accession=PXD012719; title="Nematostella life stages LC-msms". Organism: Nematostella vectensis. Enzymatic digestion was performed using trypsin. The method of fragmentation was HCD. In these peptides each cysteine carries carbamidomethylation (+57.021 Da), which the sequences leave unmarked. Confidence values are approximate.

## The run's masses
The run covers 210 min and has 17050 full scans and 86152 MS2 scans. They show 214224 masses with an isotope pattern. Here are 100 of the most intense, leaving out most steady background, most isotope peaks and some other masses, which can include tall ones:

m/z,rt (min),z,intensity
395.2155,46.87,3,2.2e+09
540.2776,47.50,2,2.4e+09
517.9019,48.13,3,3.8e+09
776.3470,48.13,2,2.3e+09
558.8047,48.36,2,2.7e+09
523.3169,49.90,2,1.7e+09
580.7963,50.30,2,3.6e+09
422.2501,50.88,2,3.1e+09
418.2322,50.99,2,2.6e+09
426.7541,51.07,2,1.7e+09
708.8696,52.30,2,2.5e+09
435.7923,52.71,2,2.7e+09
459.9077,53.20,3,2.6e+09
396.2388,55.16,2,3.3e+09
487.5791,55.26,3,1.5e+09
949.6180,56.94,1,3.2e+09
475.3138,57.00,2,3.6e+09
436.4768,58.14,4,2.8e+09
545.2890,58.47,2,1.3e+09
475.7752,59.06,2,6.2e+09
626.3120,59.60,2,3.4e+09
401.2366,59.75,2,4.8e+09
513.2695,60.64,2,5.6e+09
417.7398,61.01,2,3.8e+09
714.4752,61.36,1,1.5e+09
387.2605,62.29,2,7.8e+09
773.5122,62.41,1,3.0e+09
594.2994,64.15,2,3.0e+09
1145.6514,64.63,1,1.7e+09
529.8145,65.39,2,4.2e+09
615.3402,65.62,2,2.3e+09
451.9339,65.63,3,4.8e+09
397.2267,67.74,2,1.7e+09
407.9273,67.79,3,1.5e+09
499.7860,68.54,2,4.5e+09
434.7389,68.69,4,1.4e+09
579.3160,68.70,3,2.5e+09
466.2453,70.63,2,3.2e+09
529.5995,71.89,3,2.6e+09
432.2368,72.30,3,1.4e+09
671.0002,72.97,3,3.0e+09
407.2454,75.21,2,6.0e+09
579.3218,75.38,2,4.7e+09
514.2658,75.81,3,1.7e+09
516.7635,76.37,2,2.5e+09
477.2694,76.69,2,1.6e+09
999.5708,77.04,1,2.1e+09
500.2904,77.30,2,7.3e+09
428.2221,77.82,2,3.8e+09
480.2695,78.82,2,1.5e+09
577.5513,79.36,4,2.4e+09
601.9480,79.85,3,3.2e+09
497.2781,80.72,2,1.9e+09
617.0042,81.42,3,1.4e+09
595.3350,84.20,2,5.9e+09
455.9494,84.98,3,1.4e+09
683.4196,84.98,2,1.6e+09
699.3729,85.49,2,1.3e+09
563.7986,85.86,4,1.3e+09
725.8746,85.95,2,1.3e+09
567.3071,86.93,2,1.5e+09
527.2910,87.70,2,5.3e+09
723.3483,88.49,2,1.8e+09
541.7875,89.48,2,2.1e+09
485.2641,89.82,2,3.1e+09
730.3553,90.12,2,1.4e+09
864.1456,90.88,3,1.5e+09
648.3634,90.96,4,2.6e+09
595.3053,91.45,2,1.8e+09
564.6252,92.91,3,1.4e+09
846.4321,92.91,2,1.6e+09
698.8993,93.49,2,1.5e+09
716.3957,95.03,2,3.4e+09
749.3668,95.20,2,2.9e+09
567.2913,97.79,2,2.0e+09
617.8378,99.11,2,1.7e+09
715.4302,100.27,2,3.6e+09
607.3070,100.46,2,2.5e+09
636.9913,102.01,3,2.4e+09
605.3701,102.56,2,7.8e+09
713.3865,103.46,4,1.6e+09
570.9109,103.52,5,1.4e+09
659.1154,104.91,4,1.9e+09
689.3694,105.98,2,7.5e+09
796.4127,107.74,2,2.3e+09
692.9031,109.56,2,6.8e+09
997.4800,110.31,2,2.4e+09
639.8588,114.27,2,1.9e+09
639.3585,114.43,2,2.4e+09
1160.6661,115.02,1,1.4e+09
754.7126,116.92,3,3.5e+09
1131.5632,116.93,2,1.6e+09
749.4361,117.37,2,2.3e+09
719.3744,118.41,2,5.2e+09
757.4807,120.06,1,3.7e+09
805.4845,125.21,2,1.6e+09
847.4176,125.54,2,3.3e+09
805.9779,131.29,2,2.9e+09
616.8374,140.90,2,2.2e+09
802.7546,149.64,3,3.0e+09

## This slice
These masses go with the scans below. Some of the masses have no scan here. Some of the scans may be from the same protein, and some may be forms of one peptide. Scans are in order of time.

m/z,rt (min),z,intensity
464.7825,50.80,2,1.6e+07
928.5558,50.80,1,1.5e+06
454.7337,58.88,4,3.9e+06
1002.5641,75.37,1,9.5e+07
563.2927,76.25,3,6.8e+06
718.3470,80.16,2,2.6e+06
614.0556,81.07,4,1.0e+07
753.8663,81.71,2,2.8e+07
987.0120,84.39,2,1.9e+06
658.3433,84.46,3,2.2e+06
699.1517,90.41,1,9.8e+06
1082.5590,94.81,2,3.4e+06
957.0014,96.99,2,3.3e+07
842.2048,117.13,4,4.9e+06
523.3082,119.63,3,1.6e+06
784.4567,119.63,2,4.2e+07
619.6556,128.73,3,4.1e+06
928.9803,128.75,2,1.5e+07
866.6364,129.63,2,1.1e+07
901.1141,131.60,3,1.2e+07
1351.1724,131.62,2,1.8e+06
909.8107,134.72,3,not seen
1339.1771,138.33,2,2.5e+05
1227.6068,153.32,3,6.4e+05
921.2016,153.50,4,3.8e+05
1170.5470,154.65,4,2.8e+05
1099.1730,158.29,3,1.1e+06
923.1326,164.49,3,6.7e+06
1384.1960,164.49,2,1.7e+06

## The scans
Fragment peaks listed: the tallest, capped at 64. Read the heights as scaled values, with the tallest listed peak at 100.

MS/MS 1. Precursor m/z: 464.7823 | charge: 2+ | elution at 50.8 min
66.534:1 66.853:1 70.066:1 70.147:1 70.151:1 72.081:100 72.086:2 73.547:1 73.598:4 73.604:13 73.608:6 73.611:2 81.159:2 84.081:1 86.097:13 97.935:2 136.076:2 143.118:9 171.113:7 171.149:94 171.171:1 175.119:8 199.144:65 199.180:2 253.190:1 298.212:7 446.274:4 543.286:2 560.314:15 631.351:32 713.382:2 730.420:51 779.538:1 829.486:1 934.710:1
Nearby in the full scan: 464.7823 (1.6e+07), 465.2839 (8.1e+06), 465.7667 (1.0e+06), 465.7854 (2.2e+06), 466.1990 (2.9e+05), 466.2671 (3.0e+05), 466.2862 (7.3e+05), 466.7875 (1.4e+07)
Match: VVVANSALR, probability 99%
From: Major vault protein (NEMVEDRAFT_v1g190506, A7SJL4)
Fragment matches: immonium V 72.081; immonium L/I 86.097; internal-VA-CO 143.118; internal-VA 171.113; a2 171.149; y1 175.119; b2 199.144; b3 298.212; y4 446.274; y5-NH3 543.286; y5 560.314; y6 631.351; y7 730.420; y8 829.486

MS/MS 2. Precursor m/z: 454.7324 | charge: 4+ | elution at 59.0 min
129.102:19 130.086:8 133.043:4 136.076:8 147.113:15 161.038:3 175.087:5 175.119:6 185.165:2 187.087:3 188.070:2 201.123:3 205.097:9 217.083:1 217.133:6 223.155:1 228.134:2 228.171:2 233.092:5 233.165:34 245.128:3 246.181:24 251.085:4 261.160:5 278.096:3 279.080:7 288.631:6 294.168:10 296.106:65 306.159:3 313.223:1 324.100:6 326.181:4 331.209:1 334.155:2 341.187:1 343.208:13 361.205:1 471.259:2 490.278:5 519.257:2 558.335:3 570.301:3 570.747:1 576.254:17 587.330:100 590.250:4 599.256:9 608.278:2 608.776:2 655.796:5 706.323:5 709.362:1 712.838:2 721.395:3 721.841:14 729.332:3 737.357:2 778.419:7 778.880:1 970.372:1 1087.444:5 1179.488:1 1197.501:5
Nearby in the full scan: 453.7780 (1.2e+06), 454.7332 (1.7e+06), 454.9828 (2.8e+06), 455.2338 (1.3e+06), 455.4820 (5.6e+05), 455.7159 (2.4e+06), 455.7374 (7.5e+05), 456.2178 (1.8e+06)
Match: LFIGGLKDEHSEEDVK, probability 99%
From: RRM domain-containing protein (NEMVEDRAFT_v1g54798, A7SIE8)
Fragment matches: y1-H2O 129.102; y1-NH3 130.086; y1 147.113; internal-IGG 228.134; y2-H2O 228.171; a2 233.165; y2 246.181; b2 261.160; y3 361.205; y14^3 519.257; y10^2 608.278; y10^2+i 608.776; y6 706.323; y13-H2O^2 712.838; y13^2 721.841; y9 1087.444

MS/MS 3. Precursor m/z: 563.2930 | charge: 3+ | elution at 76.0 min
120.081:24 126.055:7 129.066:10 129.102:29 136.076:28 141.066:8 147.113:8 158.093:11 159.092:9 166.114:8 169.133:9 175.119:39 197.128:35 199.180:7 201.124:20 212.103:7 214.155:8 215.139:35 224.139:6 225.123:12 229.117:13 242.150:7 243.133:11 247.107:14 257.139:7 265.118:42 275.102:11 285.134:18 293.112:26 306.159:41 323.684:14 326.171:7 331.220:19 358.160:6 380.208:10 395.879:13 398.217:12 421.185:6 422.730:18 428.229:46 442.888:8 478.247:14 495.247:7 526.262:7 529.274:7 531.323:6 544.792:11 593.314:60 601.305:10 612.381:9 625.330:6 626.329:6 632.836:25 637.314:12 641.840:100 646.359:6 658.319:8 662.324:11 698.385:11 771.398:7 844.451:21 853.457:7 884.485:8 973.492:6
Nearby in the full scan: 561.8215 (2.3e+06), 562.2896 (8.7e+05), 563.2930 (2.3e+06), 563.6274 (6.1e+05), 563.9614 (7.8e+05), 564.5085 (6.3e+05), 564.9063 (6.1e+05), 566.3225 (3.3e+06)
Match: EYIPPVEVDVTDRR, probability 99%
From: Major vault protein (NEMVEDRAFT_v1g190506, A7SJL4)
Fragment matches: immonium Y 136.076; y1-NH3 158.093; y2^2 166.114; internal-PV-CO 169.133; y1 175.119; internal-PV 197.128; internal-VT 201.124; internal-VE 229.117; a2 265.118; b2-H2O 275.102; b2 293.112; y5^2 323.684; internal-PVE 326.171; y2 331.220; y11^3 428.229; y8^2 495.247; y9^2 544.792; y10^2 593.314; y11-H2O^2 632.836; y11^2 641.840; y5 646.359; y12^2 698.385; y13-NH3^2 771.398

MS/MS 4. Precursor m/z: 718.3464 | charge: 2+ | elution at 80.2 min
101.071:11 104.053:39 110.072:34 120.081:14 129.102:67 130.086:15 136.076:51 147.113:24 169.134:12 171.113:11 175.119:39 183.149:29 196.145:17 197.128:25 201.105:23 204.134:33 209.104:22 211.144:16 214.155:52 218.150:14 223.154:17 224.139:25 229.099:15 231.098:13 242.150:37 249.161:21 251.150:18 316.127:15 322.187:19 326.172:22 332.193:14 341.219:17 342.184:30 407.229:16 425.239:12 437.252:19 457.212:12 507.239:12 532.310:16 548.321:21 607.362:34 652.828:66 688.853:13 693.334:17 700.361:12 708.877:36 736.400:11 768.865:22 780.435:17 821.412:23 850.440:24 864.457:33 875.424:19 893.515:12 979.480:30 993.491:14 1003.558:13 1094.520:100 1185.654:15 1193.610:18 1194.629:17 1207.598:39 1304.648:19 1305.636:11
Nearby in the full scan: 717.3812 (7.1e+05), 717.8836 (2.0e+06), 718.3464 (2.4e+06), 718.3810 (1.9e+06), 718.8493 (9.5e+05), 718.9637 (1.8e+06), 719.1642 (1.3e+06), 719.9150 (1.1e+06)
Match: MPLDENEGIYVR, probability 99%
From: Major vault protein (NEMVEDRAFT_v1g190506, A7SJL4)
Fragment matches: immonium M 104.053; immonium Y 136.076; y1 175.119; a2 201.105; b2 229.099; internal-PLD 326.172; b3 342.184; y3 437.252; b4 457.212; y5 607.362; y11^2 652.828; y6 736.400; y7 850.440; y8 979.480; y9 1094.520; y10 1207.598; y11 1304.648

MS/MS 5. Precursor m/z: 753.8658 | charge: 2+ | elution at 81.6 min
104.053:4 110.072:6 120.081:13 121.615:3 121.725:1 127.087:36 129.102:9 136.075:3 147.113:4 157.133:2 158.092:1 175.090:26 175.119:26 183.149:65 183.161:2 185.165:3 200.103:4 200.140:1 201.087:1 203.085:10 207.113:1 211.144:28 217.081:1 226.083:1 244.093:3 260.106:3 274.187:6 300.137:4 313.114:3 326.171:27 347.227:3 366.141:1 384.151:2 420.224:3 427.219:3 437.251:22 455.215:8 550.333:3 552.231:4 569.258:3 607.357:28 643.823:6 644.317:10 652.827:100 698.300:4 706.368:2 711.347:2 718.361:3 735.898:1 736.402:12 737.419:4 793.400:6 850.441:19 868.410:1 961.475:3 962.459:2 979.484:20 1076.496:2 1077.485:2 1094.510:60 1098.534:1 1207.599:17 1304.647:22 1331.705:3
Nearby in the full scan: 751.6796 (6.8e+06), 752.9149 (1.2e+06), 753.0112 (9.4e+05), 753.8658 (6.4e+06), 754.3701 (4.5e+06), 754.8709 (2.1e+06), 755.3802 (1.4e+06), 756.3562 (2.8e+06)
Compared with scan 4, this peptide measures about 71.04 Da heavier. Shared peaks include scan 4's y5, y6, y7, y8, y9, y10, y11 and y11^2. Shifted by that mass: that scan's b2 to 300.137 (b3 here).
Match: AMPLDENEGIYVR, probability 99%
From: Major vault protein (NEMVEDRAFT_v1g190506, A7SJL4)
Fragment matches: immonium M 104.053; immonium Y 136.075; y1-NH3 158.092; a2 175.090; y1 175.119; internal-PL-CO 183.149; b2 203.085; internal-PL 211.144; internal-EN-H2O 226.083; internal-EN 244.093; y2 274.187; b3 300.137; internal-PLD 326.171; y3-NH3 420.224; y3 437.251; internal-PLDE 455.215; y4 550.333; internal-PLDEN 569.258; y5 607.357; y11-H2O^2 643.823; y11-NH3^2 644.317; y11^2 652.827; internal-PLDENE 698.300; y6 736.402; y7 850.441; y8-H2O 961.475; y8-NH3 962.459; y8 979.484; y9-H2O 1076.496; y9-NH3 1077.485; y9 1094.510; y10 1207.599; y11 1304.647

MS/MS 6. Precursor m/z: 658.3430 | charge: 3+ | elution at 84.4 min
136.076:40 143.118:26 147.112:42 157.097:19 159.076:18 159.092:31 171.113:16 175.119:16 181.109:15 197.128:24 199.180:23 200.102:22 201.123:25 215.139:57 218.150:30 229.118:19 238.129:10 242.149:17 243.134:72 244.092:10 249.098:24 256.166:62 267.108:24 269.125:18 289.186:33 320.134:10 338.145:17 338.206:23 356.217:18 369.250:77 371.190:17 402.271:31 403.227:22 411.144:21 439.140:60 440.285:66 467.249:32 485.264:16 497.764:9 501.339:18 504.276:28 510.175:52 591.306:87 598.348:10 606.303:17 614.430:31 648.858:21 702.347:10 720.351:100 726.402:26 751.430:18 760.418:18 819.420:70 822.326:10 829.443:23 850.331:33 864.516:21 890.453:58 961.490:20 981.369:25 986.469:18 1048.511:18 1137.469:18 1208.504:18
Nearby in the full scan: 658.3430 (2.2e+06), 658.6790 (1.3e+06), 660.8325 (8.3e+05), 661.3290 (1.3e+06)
Match: ELLELQAQSAAVESTGQAK, probability 99%
From: Major vault protein (NEMVEDRAFT_v1g190506, A7SJL4)
Fragment matches: internal-AV-CO 143.118; y1 147.112; internal-SA 159.076; internal-AV 171.113; internal-QA 200.102; y2-NH3 201.123; a2 215.139; y2 218.150; internal-VE 229.118; internal-LQ 242.149; b2 243.134; b3-H2O 338.206; b3 356.217; internal-ELQ 371.190; y4 403.227; b4-H2O 467.249; b4 485.264; y5 504.276; y6 591.306; b5 598.348; y7-H2O 702.347; y7 720.351; b6 726.402; y8 819.420; y9 890.453; y10 961.490

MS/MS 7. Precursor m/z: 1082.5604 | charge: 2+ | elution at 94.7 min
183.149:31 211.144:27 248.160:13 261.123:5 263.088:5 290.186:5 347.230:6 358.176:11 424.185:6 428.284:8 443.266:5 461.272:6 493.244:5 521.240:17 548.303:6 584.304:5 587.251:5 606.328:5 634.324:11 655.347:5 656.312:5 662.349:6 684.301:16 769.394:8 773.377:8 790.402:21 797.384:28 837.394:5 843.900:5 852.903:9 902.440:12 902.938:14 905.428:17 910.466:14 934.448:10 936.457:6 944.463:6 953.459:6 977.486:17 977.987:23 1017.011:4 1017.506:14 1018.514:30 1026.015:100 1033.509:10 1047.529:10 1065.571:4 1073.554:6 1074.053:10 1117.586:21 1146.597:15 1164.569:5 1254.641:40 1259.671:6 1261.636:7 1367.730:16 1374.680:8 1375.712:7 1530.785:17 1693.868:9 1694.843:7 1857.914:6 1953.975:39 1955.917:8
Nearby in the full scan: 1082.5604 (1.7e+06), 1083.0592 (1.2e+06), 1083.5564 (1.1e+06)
Match: IPPYYYIHVLDQNSNVTK, probability 99%
From: Major vault protein (NEMVEDRAFT_v1g190506, A7SJL4)
Fragment matches: a2 183.149; b2 211.144; y2 248.160; internal-PY 261.123; b3-H2O 290.186; y3 347.230; internal-PPY 358.176; internal-PYY 424.185; y4-H2O 443.266; y4 461.272; internal-PPYY 521.240; y5 548.303; internal-PYYY 587.251; a5 606.328; b5 634.324; y6 662.349; internal-PPYYY 684.301; a6 769.394; y7-NH3 773.377; y7 790.402; b6 797.384; internal-PYYYIH 837.394; b14-NH3^2 843.900; y8 905.428; b7 910.466; y16^2 977.486; y16^2+i 977.987; y17-H2O^2 1017.011; y17-NH3^2 1017.506; y9 1018.514; y17^2 1026.015; b8 1047.529; precursor-H2O^2 1073.554; precursor-NH3^2 1074.053; y10 1117.586; b9 1146.597; y11 1254.641; b10 1259.671; y12 1367.730; y13 1530.785; y14 1693.868; y16 1953.975

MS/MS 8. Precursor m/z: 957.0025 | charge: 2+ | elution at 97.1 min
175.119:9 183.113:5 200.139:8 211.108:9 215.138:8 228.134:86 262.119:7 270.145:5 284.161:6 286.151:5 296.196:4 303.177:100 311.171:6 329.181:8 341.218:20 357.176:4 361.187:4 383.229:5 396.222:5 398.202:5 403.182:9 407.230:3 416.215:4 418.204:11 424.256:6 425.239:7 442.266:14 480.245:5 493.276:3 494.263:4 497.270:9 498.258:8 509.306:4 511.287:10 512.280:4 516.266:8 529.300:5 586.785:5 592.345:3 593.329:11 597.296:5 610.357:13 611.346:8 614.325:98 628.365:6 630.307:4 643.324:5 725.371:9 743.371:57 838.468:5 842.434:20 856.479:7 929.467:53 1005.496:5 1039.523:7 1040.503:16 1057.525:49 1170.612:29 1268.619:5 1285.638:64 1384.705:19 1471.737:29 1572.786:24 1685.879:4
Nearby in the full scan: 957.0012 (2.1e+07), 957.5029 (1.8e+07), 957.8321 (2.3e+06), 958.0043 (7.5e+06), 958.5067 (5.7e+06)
Match: LNITSVDIQSVEPVDQR, probability 99%
From: Major vault protein (NEMVEDRAFT_v1g190506, A7SJL4)
Fragment matches: y1 175.119; a2 200.139; b2-NH3 211.108; internal-IT 215.138; b2 228.134; y2-NH3 286.151; y2 303.177; internal-NIT-H2O 311.171; internal-NIT 329.181; b3 341.218; internal-DIQ 357.176; internal-TSVD 403.182; internal-NITS 416.215; y3 418.204; b4-H2O 424.256; b4-NH3 425.239; b4 442.266; b5-H2O 511.287; b5 529.300; y5-NH3 597.296; b6-H2O 610.357; b6-NH3 611.346; y5 614.325; b6 628.365; y11^2 643.324; y6 743.371; b8-H2O 838.468; y7 842.434; b8 856.479; y8 929.467; y9-H2O 1039.523; y9-NH3 1040.503; y9 1057.525; y10 1170.612; y11-NH3 1268.619; y11 1285.638; y12 1384.705; y13 1471.737; y14 1572.786; y15 1685.879

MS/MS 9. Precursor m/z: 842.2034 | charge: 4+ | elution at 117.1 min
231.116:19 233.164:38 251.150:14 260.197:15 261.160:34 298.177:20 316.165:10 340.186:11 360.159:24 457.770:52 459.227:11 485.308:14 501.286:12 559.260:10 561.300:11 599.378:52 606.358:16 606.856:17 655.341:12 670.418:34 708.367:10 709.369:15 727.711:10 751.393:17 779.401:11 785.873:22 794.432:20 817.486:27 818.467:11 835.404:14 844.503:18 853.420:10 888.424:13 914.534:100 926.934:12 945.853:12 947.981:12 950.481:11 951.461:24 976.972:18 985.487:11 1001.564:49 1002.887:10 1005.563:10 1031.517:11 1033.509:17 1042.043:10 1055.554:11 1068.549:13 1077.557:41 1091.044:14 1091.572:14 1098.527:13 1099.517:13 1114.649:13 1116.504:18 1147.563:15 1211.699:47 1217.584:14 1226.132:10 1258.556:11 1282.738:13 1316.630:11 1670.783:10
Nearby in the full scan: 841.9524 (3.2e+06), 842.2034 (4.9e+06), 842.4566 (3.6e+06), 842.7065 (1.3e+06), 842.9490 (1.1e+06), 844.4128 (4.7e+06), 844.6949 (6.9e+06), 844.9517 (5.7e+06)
Match: LFIGGLKDEHSEEDVKTALAPLSPFAPLEIK isolated at M+1, probability 90%
From: RRM domain-containing protein (NEMVEDRAFT_v1g54798, A7SIE8)
Fragment matches: a2 233.164; y2 260.197; b2 261.160; internal-PLS 298.177; internal-PFA 316.165; internal-PLE 340.186; y8^2 457.770; y9^2 501.286; y5 599.378; y11^2 606.358; y11^2+i 606.856; internal-PFAPLE 655.341; y6 670.418; b14^2 785.873; y7 817.486; b15^2 835.404; b8 844.503; y8 914.534; b18-NH3^2 976.972; b18^2 985.487; y9 1001.564; b19-NH3^2 1033.509; b19^2 1042.043; b20-H2O^2 1068.549; b20^2 1077.557; y10 1114.649; y11 1211.699; b23^2 1226.132; y12 1282.738

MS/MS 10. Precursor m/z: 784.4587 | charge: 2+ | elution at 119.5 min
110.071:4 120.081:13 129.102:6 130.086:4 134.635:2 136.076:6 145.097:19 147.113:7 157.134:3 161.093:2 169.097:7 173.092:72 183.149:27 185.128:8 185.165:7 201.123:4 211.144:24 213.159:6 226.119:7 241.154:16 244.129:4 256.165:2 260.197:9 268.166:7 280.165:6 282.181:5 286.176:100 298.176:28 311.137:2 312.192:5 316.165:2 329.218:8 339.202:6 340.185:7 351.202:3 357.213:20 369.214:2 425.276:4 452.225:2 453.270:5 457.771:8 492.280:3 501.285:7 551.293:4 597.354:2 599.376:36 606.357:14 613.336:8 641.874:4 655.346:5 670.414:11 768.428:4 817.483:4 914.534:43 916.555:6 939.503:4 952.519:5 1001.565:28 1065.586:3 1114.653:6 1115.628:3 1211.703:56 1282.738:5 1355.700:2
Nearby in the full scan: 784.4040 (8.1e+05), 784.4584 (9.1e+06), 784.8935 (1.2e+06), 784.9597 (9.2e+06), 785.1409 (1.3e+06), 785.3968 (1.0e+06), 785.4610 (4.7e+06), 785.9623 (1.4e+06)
Match: TALAPLSPFAPLEIK, probability 99%
From: RRM domain-containing protein (NEMVEDRAFT_v1g54798, A7SIE8)
Fragment matches: immonium F 120.081; y1-H2O 129.102; y1-NH3 130.086; a2 145.097; y1 147.113; internal-AL-CO 157.134; internal-AP 169.097; b2 173.092; internal-PL-CO 183.149; internal-AL 185.128; internal-LS 201.123; internal-PL 211.144; internal-ALA 256.165; y2 260.197; b3-H2O 268.166; internal-PLS-H2O 280.165; internal-LAP 282.181; b3 286.176; internal-PLS 298.176; internal-PFA 316.165; a4 329.218; b4-H2O 339.202; internal-PLE 340.185; b4 357.213; internal-APLS 369.214; internal-PLEI 453.270; y8^2 457.771; y9-H2O^2 492.280; y9^2 501.285; y11-H2O^2 597.354; y5 599.376; y11^2 606.357; internal-PLSPFA 613.336; y12^2 641.874; internal-PFAPLE 655.346; y6 670.414; y7 817.483; y8 914.534; y9 1001.565; y10 1114.653; y11 1211.703; y12 1282.738

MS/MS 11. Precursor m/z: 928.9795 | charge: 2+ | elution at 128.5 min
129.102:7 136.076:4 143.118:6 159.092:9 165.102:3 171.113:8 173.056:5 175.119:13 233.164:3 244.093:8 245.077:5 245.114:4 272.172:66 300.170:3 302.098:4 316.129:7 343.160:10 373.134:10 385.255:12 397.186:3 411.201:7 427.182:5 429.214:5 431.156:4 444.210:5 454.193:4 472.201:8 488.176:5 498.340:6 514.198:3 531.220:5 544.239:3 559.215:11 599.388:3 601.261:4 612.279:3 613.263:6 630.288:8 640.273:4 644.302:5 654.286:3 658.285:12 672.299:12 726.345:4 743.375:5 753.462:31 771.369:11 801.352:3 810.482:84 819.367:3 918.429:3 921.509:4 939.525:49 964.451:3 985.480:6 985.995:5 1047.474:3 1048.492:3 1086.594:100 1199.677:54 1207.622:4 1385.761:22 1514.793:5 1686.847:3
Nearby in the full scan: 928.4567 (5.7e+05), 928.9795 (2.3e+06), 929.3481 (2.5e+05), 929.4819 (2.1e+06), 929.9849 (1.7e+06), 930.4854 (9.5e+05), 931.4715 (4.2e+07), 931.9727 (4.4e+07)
Match: VAGDEWLFEGPGTLIPR, probability 99%
From: Major vault protein (NEMVEDRAFT_v1g190506, A7SJL4)
Fragment matches: a2 143.118; immonium W 159.092; b2 171.113; internal-GD 173.056; y1 175.119; internal-AGD 244.093; internal-DE 245.077; y2 272.172; internal-WL 300.170; internal-GDE 302.098; internal-EW 316.129; b4 343.160; internal-AGDE 373.134; y3 385.255; internal-EWL-H2O 411.201; internal-EWL 429.214; internal-DEW 431.156; a5 444.210; b5-H2O 454.193; b5 472.201; internal-GDEW 488.176; y4 498.340; internal-DEWL 544.239; y5 599.388; a6 630.288; b6-H2O 640.273; b6 658.285; a7 743.375; y7 753.462; b7 771.369; y8 810.482; b8 918.429; y9-H2O 921.509; y9 939.525; b9 1047.474; y10 1086.594; y11 1199.677; y12 1385.761; y13 1514.793; y15 1686.847

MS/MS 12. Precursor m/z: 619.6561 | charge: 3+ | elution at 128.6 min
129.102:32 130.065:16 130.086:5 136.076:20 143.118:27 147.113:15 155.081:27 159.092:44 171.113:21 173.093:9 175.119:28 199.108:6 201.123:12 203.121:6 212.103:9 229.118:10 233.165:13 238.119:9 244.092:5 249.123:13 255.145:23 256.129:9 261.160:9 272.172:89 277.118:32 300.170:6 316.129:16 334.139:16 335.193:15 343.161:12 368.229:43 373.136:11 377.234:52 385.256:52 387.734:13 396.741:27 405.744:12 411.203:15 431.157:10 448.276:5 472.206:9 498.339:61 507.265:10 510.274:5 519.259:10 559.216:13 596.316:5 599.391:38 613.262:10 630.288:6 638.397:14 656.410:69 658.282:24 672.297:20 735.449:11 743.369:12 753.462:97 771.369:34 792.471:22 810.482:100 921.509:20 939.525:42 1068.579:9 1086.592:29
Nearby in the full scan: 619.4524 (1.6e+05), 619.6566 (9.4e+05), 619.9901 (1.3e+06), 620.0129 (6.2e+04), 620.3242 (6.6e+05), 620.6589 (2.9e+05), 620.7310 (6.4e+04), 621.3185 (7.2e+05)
The same neutral mass as scan 11, in a different charge state and at about the same time. Shared peaks include that scan's y2, y3, y4, y5, y7, y8, y9 and y10.
Match: VAGDEWLFEGPGTLIPR, probability 99%
From: Major vault protein (NEMVEDRAFT_v1g190506, A7SJL4)
Fragment matches: a2 143.118; internal-GP 155.081; immonium W 159.092; b2 171.113; y1 175.119; internal-GPG 212.103; internal-LF-CO 233.165; internal-PGT-H2O 238.119; internal-AGD 244.092; internal-FE-CO 249.123; y2-NH3 255.145; internal-PGT 256.129; internal-LF 261.160; y2 272.172; internal-FE 277.118; internal-WL 300.170; internal-EW 316.129; internal-FEG 334.139; b4 343.161; y3-NH3 368.229; internal-AGDE 373.136; y7^2 377.234; y3 385.256; y8-H2O^2 396.741; y8^2 405.744; internal-DEW 431.157; b5 472.206; y4 498.339; y5 599.391; a6 630.288; y6-H2O 638.397; y6 656.410; b6 658.282; y7-H2O 735.449; a7 743.369; y7 753.462; b7 771.369; y8-H2O 792.471; y8 810.482; y9-H2O 921.509; y9 939.525; y10-H2O 1068.579; y10 1086.592

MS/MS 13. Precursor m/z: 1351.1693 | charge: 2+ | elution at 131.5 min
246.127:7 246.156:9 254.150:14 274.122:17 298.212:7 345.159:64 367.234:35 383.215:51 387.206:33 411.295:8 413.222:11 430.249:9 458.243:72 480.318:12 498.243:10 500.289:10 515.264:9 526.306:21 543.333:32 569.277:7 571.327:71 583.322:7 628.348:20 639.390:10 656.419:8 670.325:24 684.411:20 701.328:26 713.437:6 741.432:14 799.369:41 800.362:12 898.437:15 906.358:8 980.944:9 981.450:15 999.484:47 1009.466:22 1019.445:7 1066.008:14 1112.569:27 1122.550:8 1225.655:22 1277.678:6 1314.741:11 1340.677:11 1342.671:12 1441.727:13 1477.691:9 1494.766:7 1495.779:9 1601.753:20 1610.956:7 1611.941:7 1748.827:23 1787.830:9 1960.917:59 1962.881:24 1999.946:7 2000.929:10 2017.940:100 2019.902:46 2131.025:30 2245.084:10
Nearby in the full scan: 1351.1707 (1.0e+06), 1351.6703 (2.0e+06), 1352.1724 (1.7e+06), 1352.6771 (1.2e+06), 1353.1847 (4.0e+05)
Match: ALCLLLGPDFCTDIITVETADHAR, probability 99%
From: Major vault protein (NEMVEDRAFT_v1g190506, A7SJL4)
Fragment matches: internal-LC-CO 246.127; y2 246.156; internal-LC 274.122; b3 345.159; y3 383.215; internal-LCL 387.206; a4 430.249; b4 458.243; y4 498.243; internal-LCLL 500.289; a5 543.333; y5 569.277; b5 571.327; a6 656.419; y6 670.325; b6 684.411; a7 713.437; b7 741.432; y7 799.369; y8 898.437; y9 999.484; y18^2 1009.466; y19^2 1066.008; y10 1112.569; y20^2 1122.550; y11 1225.655; y12 1340.677; y13 1441.727; y14 1601.753; y15 1748.827; y17 1960.917; y18 2017.940; y19 2131.025

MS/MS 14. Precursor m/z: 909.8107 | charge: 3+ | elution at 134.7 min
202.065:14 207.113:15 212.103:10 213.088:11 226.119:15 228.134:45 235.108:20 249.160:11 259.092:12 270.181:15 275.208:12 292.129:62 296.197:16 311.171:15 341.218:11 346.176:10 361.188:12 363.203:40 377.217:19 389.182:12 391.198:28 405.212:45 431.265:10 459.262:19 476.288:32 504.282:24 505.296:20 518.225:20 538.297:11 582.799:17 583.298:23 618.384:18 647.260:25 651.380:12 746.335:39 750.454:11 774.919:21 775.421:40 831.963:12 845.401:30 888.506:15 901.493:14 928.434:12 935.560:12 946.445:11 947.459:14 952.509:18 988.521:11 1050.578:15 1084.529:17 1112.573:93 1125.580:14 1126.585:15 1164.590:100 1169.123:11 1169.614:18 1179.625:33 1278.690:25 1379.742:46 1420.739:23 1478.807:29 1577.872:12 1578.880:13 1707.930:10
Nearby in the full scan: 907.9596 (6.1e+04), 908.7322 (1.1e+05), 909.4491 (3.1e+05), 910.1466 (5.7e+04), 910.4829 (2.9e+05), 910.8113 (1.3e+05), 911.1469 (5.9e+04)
Match: VGAYLPGAYEEVVTVEDAFVLTEKK, probability 99%
From: Major vault protein (NEMVEDRAFT_v1g190506, A7SJL4)
Fragment matches: internal-PGA 226.119; b3 228.134; y2 275.208; internal-GAY 292.129; a4 363.203; internal-PGAY 389.182; b4 391.198; internal-GAYL 405.212; internal-AFVL 431.265; a5 476.288; b5 504.282; y4 505.296; internal-PGAYE 518.225; y5 618.384; y8 935.560; y9 1050.578; y20^2 1112.573; y21^2 1169.123; y21^2+i 1169.614; y10 1179.625; y11 1278.690; y12 1379.742; y13 1478.807; y14 1577.872; y14+i 1578.880

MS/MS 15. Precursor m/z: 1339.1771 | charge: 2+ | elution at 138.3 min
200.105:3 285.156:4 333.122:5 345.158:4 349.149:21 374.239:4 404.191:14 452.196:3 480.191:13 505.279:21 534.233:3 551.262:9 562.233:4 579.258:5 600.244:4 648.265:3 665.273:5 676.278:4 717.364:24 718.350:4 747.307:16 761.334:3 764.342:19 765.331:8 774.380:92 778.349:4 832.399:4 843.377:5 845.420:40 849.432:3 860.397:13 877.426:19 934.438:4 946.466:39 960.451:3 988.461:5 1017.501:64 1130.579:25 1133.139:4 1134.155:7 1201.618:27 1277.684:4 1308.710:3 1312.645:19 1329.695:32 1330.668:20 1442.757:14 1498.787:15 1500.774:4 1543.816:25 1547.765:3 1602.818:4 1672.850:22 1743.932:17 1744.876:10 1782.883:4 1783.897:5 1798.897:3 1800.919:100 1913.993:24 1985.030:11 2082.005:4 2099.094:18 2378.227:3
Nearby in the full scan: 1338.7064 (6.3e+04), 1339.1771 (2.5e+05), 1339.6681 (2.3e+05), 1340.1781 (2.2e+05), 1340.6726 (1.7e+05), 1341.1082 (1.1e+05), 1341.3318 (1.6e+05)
Match: FSNMVNAIGAETIQAIATAGPDMQVK, probability 90%
From: Major vault protein (NEMVEDRAFT_v1g190506, A7SJL4)
Fragment matches: internal-VNA 285.156; internal-SNM 333.122; internal-NMV 345.158; b3 349.149; y3 374.239; a4 452.196; b4 480.191; y4 505.279; a5 551.262; b5-NH3 562.233; b5 579.258; b6-NH3 676.278; y6 717.364; b7-NH3 747.307; b7 764.342; y7 774.380; y8 845.420; a8 849.432; b8-NH3 860.397; b8 877.426; b9 934.438; y9 946.466; b10-NH3 988.461; y10 1017.501; y11 1130.579; y12 1201.618; y13-NH3 1312.645; y13 1329.695; precursor-NH3^2 1330.668; y14 1442.757; y15 1543.816; b15 1547.765; y16 1672.850; y18-H2O 1782.883; y18-NH3 1783.897; y18 1800.919; y19 1913.993; y20 1985.030; y21 2099.094

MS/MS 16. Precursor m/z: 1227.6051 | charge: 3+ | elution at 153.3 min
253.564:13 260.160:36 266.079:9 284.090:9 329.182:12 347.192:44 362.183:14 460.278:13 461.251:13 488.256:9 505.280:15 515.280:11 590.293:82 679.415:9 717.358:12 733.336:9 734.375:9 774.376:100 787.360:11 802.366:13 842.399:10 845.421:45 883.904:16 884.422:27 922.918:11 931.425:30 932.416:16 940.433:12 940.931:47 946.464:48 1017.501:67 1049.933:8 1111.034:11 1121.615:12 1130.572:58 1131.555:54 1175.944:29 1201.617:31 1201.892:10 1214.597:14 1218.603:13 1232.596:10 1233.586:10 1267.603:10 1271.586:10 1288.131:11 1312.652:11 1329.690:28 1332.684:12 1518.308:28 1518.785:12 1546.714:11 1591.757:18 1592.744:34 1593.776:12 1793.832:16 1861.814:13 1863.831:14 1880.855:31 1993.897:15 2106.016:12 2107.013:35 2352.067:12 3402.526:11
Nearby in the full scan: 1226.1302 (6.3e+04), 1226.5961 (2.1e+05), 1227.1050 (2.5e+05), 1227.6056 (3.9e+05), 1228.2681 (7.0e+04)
Match: EMAAIETEKFSNMVNAIGAETIQAIATAGPDMQVK isolated at M+1, probability 85%
From: Major vault protein (NEMVEDRAFT_v1g190506, A7SJL4)
Fragment matches: y4-NH3 488.256; y4 505.280; y6 717.358; y7 774.376; y8 845.421; b16^2 883.904; b17^2 940.433; b17^2+i 940.931; y9 946.464; y10 1017.501; y11 1130.572; y12 1201.617; y13-NH3 1312.652; y13 1329.690

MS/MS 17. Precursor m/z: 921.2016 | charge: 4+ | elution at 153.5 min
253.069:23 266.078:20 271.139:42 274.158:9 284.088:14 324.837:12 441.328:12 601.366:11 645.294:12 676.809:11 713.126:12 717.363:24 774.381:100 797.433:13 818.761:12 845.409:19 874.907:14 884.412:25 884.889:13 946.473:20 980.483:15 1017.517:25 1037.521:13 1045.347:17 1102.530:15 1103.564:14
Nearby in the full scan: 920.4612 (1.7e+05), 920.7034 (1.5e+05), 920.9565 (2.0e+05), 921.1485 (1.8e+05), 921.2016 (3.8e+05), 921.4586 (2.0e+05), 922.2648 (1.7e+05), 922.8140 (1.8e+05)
Match: EMAAIETEKFSN[Deamidated]MVNAIGAETIQAIATAGPDMQVK isolated at M+1, probability 50% / EMAAIETEKFSNMVN[Deamidated]AIGAETIQAIATAGPDMQVK isolated at M+1, probability 10%
From: Major vault protein (NEMVEDRAFT_v1g190506, A7SJL4), if the peptide is right
Fragment matches (top candidate): b6 645.294; b12^2 676.809; y6 717.363; y7 774.381; y8 845.409; b16^2 884.412; y9 946.473; y10 1017.517

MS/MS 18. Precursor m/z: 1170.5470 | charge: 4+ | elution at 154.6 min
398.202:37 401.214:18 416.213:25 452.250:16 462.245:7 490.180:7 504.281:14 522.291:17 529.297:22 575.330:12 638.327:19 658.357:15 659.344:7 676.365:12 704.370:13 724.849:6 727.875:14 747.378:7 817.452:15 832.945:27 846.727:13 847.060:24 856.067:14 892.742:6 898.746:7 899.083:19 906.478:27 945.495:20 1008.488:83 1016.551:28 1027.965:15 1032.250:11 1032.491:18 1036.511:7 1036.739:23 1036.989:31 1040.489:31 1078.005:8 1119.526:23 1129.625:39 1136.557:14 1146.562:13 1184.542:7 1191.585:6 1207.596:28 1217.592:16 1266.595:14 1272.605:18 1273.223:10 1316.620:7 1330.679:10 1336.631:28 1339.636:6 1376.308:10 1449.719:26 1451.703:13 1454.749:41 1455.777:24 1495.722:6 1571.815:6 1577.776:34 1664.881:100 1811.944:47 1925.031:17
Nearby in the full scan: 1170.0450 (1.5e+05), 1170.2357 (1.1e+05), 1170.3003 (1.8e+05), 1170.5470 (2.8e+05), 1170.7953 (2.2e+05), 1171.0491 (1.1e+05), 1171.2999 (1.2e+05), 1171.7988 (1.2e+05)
Match: no peptide assigned

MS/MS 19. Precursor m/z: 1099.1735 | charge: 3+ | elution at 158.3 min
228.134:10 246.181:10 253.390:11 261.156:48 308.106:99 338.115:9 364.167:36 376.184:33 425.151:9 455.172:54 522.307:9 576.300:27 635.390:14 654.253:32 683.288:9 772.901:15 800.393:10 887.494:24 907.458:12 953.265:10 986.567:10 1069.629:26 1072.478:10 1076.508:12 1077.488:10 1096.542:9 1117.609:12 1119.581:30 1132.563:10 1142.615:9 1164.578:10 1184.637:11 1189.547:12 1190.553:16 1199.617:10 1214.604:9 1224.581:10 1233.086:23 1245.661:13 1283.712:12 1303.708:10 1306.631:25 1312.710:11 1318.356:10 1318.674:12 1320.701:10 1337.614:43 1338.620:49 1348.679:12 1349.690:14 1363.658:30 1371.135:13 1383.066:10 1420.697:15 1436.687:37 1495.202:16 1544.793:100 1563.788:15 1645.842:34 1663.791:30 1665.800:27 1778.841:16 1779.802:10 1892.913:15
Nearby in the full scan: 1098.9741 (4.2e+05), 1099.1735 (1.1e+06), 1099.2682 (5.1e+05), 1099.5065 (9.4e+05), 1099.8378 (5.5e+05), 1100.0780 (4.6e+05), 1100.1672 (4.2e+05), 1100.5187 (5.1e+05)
Match: FCFVEFSNGSDIIDNIVFNFESHSIDNK isolated at M+1, probability 99%
From: RRM domain-containing protein (NEMVEDRAFT_v1g54798, A7SIE8)
Fragment matches: internal-NI 228.134; y2 261.156; b2 308.106; y3 376.184; b3 455.172; y5 576.300; b5 683.288; y7 800.393; y9 1076.508; y20^2 1132.563; y21^2 1189.547; y10 1190.553; y22-NH3^2 1224.581; y22^2 1233.086; y23^2 1306.631; y11 1337.614; y11+i 1338.620; y24^2 1371.135; y25^2 1420.697; y12 1436.687; y14 1663.791; y15 1778.841

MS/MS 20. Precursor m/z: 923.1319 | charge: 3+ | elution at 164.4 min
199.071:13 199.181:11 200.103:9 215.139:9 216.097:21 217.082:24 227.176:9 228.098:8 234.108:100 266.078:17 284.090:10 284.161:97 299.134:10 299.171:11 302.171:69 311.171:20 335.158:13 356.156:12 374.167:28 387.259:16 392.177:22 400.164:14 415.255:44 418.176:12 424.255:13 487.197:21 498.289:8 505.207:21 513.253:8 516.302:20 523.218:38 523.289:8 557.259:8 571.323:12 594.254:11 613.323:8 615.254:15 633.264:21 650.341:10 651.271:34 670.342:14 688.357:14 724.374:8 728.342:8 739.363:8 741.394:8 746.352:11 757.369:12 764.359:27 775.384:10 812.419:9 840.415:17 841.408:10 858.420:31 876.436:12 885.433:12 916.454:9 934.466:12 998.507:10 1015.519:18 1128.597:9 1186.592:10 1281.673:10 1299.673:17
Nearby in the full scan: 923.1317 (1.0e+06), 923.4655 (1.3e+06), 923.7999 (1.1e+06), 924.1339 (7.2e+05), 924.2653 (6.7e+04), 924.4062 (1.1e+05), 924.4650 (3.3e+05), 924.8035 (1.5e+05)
Match: STLITDGSTPVNLFSTAQGLIGAMGTSQ, probability 99%
From: Major vault protein (NEMVEDRAFT_v1g190506, A7SJL4)
Fragment matches: internal-LI-CO 199.181; internal-AQ 200.103; internal-TL 215.139; y2-H2O 216.097; y2-NH3 217.082; internal-LI 227.176; y2 234.108; b3-H2O 284.161; internal-QGL 299.171; b3 302.171; internal-PVN 311.171; y3 335.158; y4-H2O 374.167; a4 387.259; y4 392.177; b4 415.255; internal-PVNL 424.255; b5-H2O 498.289; y5-H2O 505.207; b5 516.302; y5 523.218; internal-PVNLF 571.323; y6 594.254; b6-H2O 613.323; y7-H2O 633.264; y7 651.271; b7-H2O 670.342; b7 688.357; y8-H2O 746.352; b8-H2O 757.369; y8 764.359; b8 775.384; b9-H2O 858.420; b9 876.436; y10-H2O 916.454; y10 934.466; b12 1186.592; b13-H2O 1281.673; b13 1299.673

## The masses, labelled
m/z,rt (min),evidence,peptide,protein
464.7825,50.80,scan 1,VVVANSALR,Major vault protein (A7SJL4)
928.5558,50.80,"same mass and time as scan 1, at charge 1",VVVANSALR,Major vault protein (A7SJL4)
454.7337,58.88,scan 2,LFIGGLKDEHSEEDVK,RRM domain-containing protein (A7SIE8)
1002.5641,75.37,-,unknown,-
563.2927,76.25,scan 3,EYIPPVEVDVTDRR,Major vault protein (A7SJL4)
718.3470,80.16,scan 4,MPLDENEGIYVR,Major vault protein (A7SJL4)
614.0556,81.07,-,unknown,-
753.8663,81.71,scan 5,AMPLDENEGIYVR,Major vault protein (A7SJL4)
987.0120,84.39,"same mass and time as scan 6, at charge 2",ELLELQAQSAAVESTGQAK,Major vault protein (A7SJL4)
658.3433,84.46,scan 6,ELLELQAQSAAVESTGQAK,Major vault protein (A7SJL4)
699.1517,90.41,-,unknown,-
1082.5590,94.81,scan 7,IPPYYYIHVLDQNSNVTK,Major vault protein (A7SJL4)
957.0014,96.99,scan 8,LNITSVDIQSVEPVDQR,Major vault protein (A7SJL4)
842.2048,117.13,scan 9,LFIGGLKDEHSEEDVKTALAPLSPFAPLEIK isolated at M+1,RRM domain-containing protein (A7SIE8)
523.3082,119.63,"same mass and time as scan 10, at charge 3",TALAPLSPFAPLEIK,RRM domain-containing protein (A7SIE8)
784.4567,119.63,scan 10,TALAPLSPFAPLEIK,RRM domain-containing protein (A7SIE8)
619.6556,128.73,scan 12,VAGDEWLFEGPGTLIPR,Major vault protein (A7SJL4)
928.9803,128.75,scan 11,VAGDEWLFEGPGTLIPR,Major vault protein (A7SJL4)
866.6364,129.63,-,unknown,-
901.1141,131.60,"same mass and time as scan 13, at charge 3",ALCLLLGPDFCTDIITVETADHAR,Major vault protein (A7SJL4)
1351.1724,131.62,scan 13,ALCLLLGPDFCTDIITVETADHAR,Major vault protein (A7SJL4)
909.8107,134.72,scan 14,VGAYLPGAYEEVVTVEDAFVLTEKK,Major vault protein (A7SJL4)
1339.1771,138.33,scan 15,FSNMVNAIGAETIQAIATAGPDMQVK,Major vault protein (A7SJL4)
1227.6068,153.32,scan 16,EMAAIETEKFSNMVNAIGAETIQAIATAGPDMQVK isolated at M+1,Major vault protein (A7SJL4)
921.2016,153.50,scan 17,EMAAIETEKFSN[Deamidated]MVNAIGAETIQAIATAGPDMQVK isolated at M+1 (only a guess),"Major vault protein (A7SJL4), if the peptide is right"
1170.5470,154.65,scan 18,unknown,-
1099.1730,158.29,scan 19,FCFVEFSNGSDIIDNIVFNFESHSIDNK isolated at M+1,RRM domain-containing protein (A7SIE8)
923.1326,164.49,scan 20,STLITDGSTPVNLFSTAQGLIGAMGTSQ,Major vault protein (A7SJL4)
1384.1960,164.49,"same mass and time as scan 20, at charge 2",STLITDGSTPVNLFSTAQGLIGAMGTSQ,Major vault protein (A7SJL4)

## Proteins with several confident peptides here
- Scans 1, 3, 4, 5, 6, 7, 8, 11, 12, 13, 14, 15, 16 and 20: 13 peptides of Major vault protein (NEMVEDRAFT_v1g190506, A7SJL4). These scans cover residues 14-31, 118-126, 142-158, 205-229, 370-383, 385-397, 518-541, 627-643, 699-717, 780-814 and 823-850 of its 850 residues. Scan 17 may belong here too.
- Scans 2, 9, 10 and 19: 4 peptides of RRM domain-containing protein (NEMVEDRAFT_v1g54798, A7SIE8). These scans cover residues 58-85 and 109-139 of its 184 residues.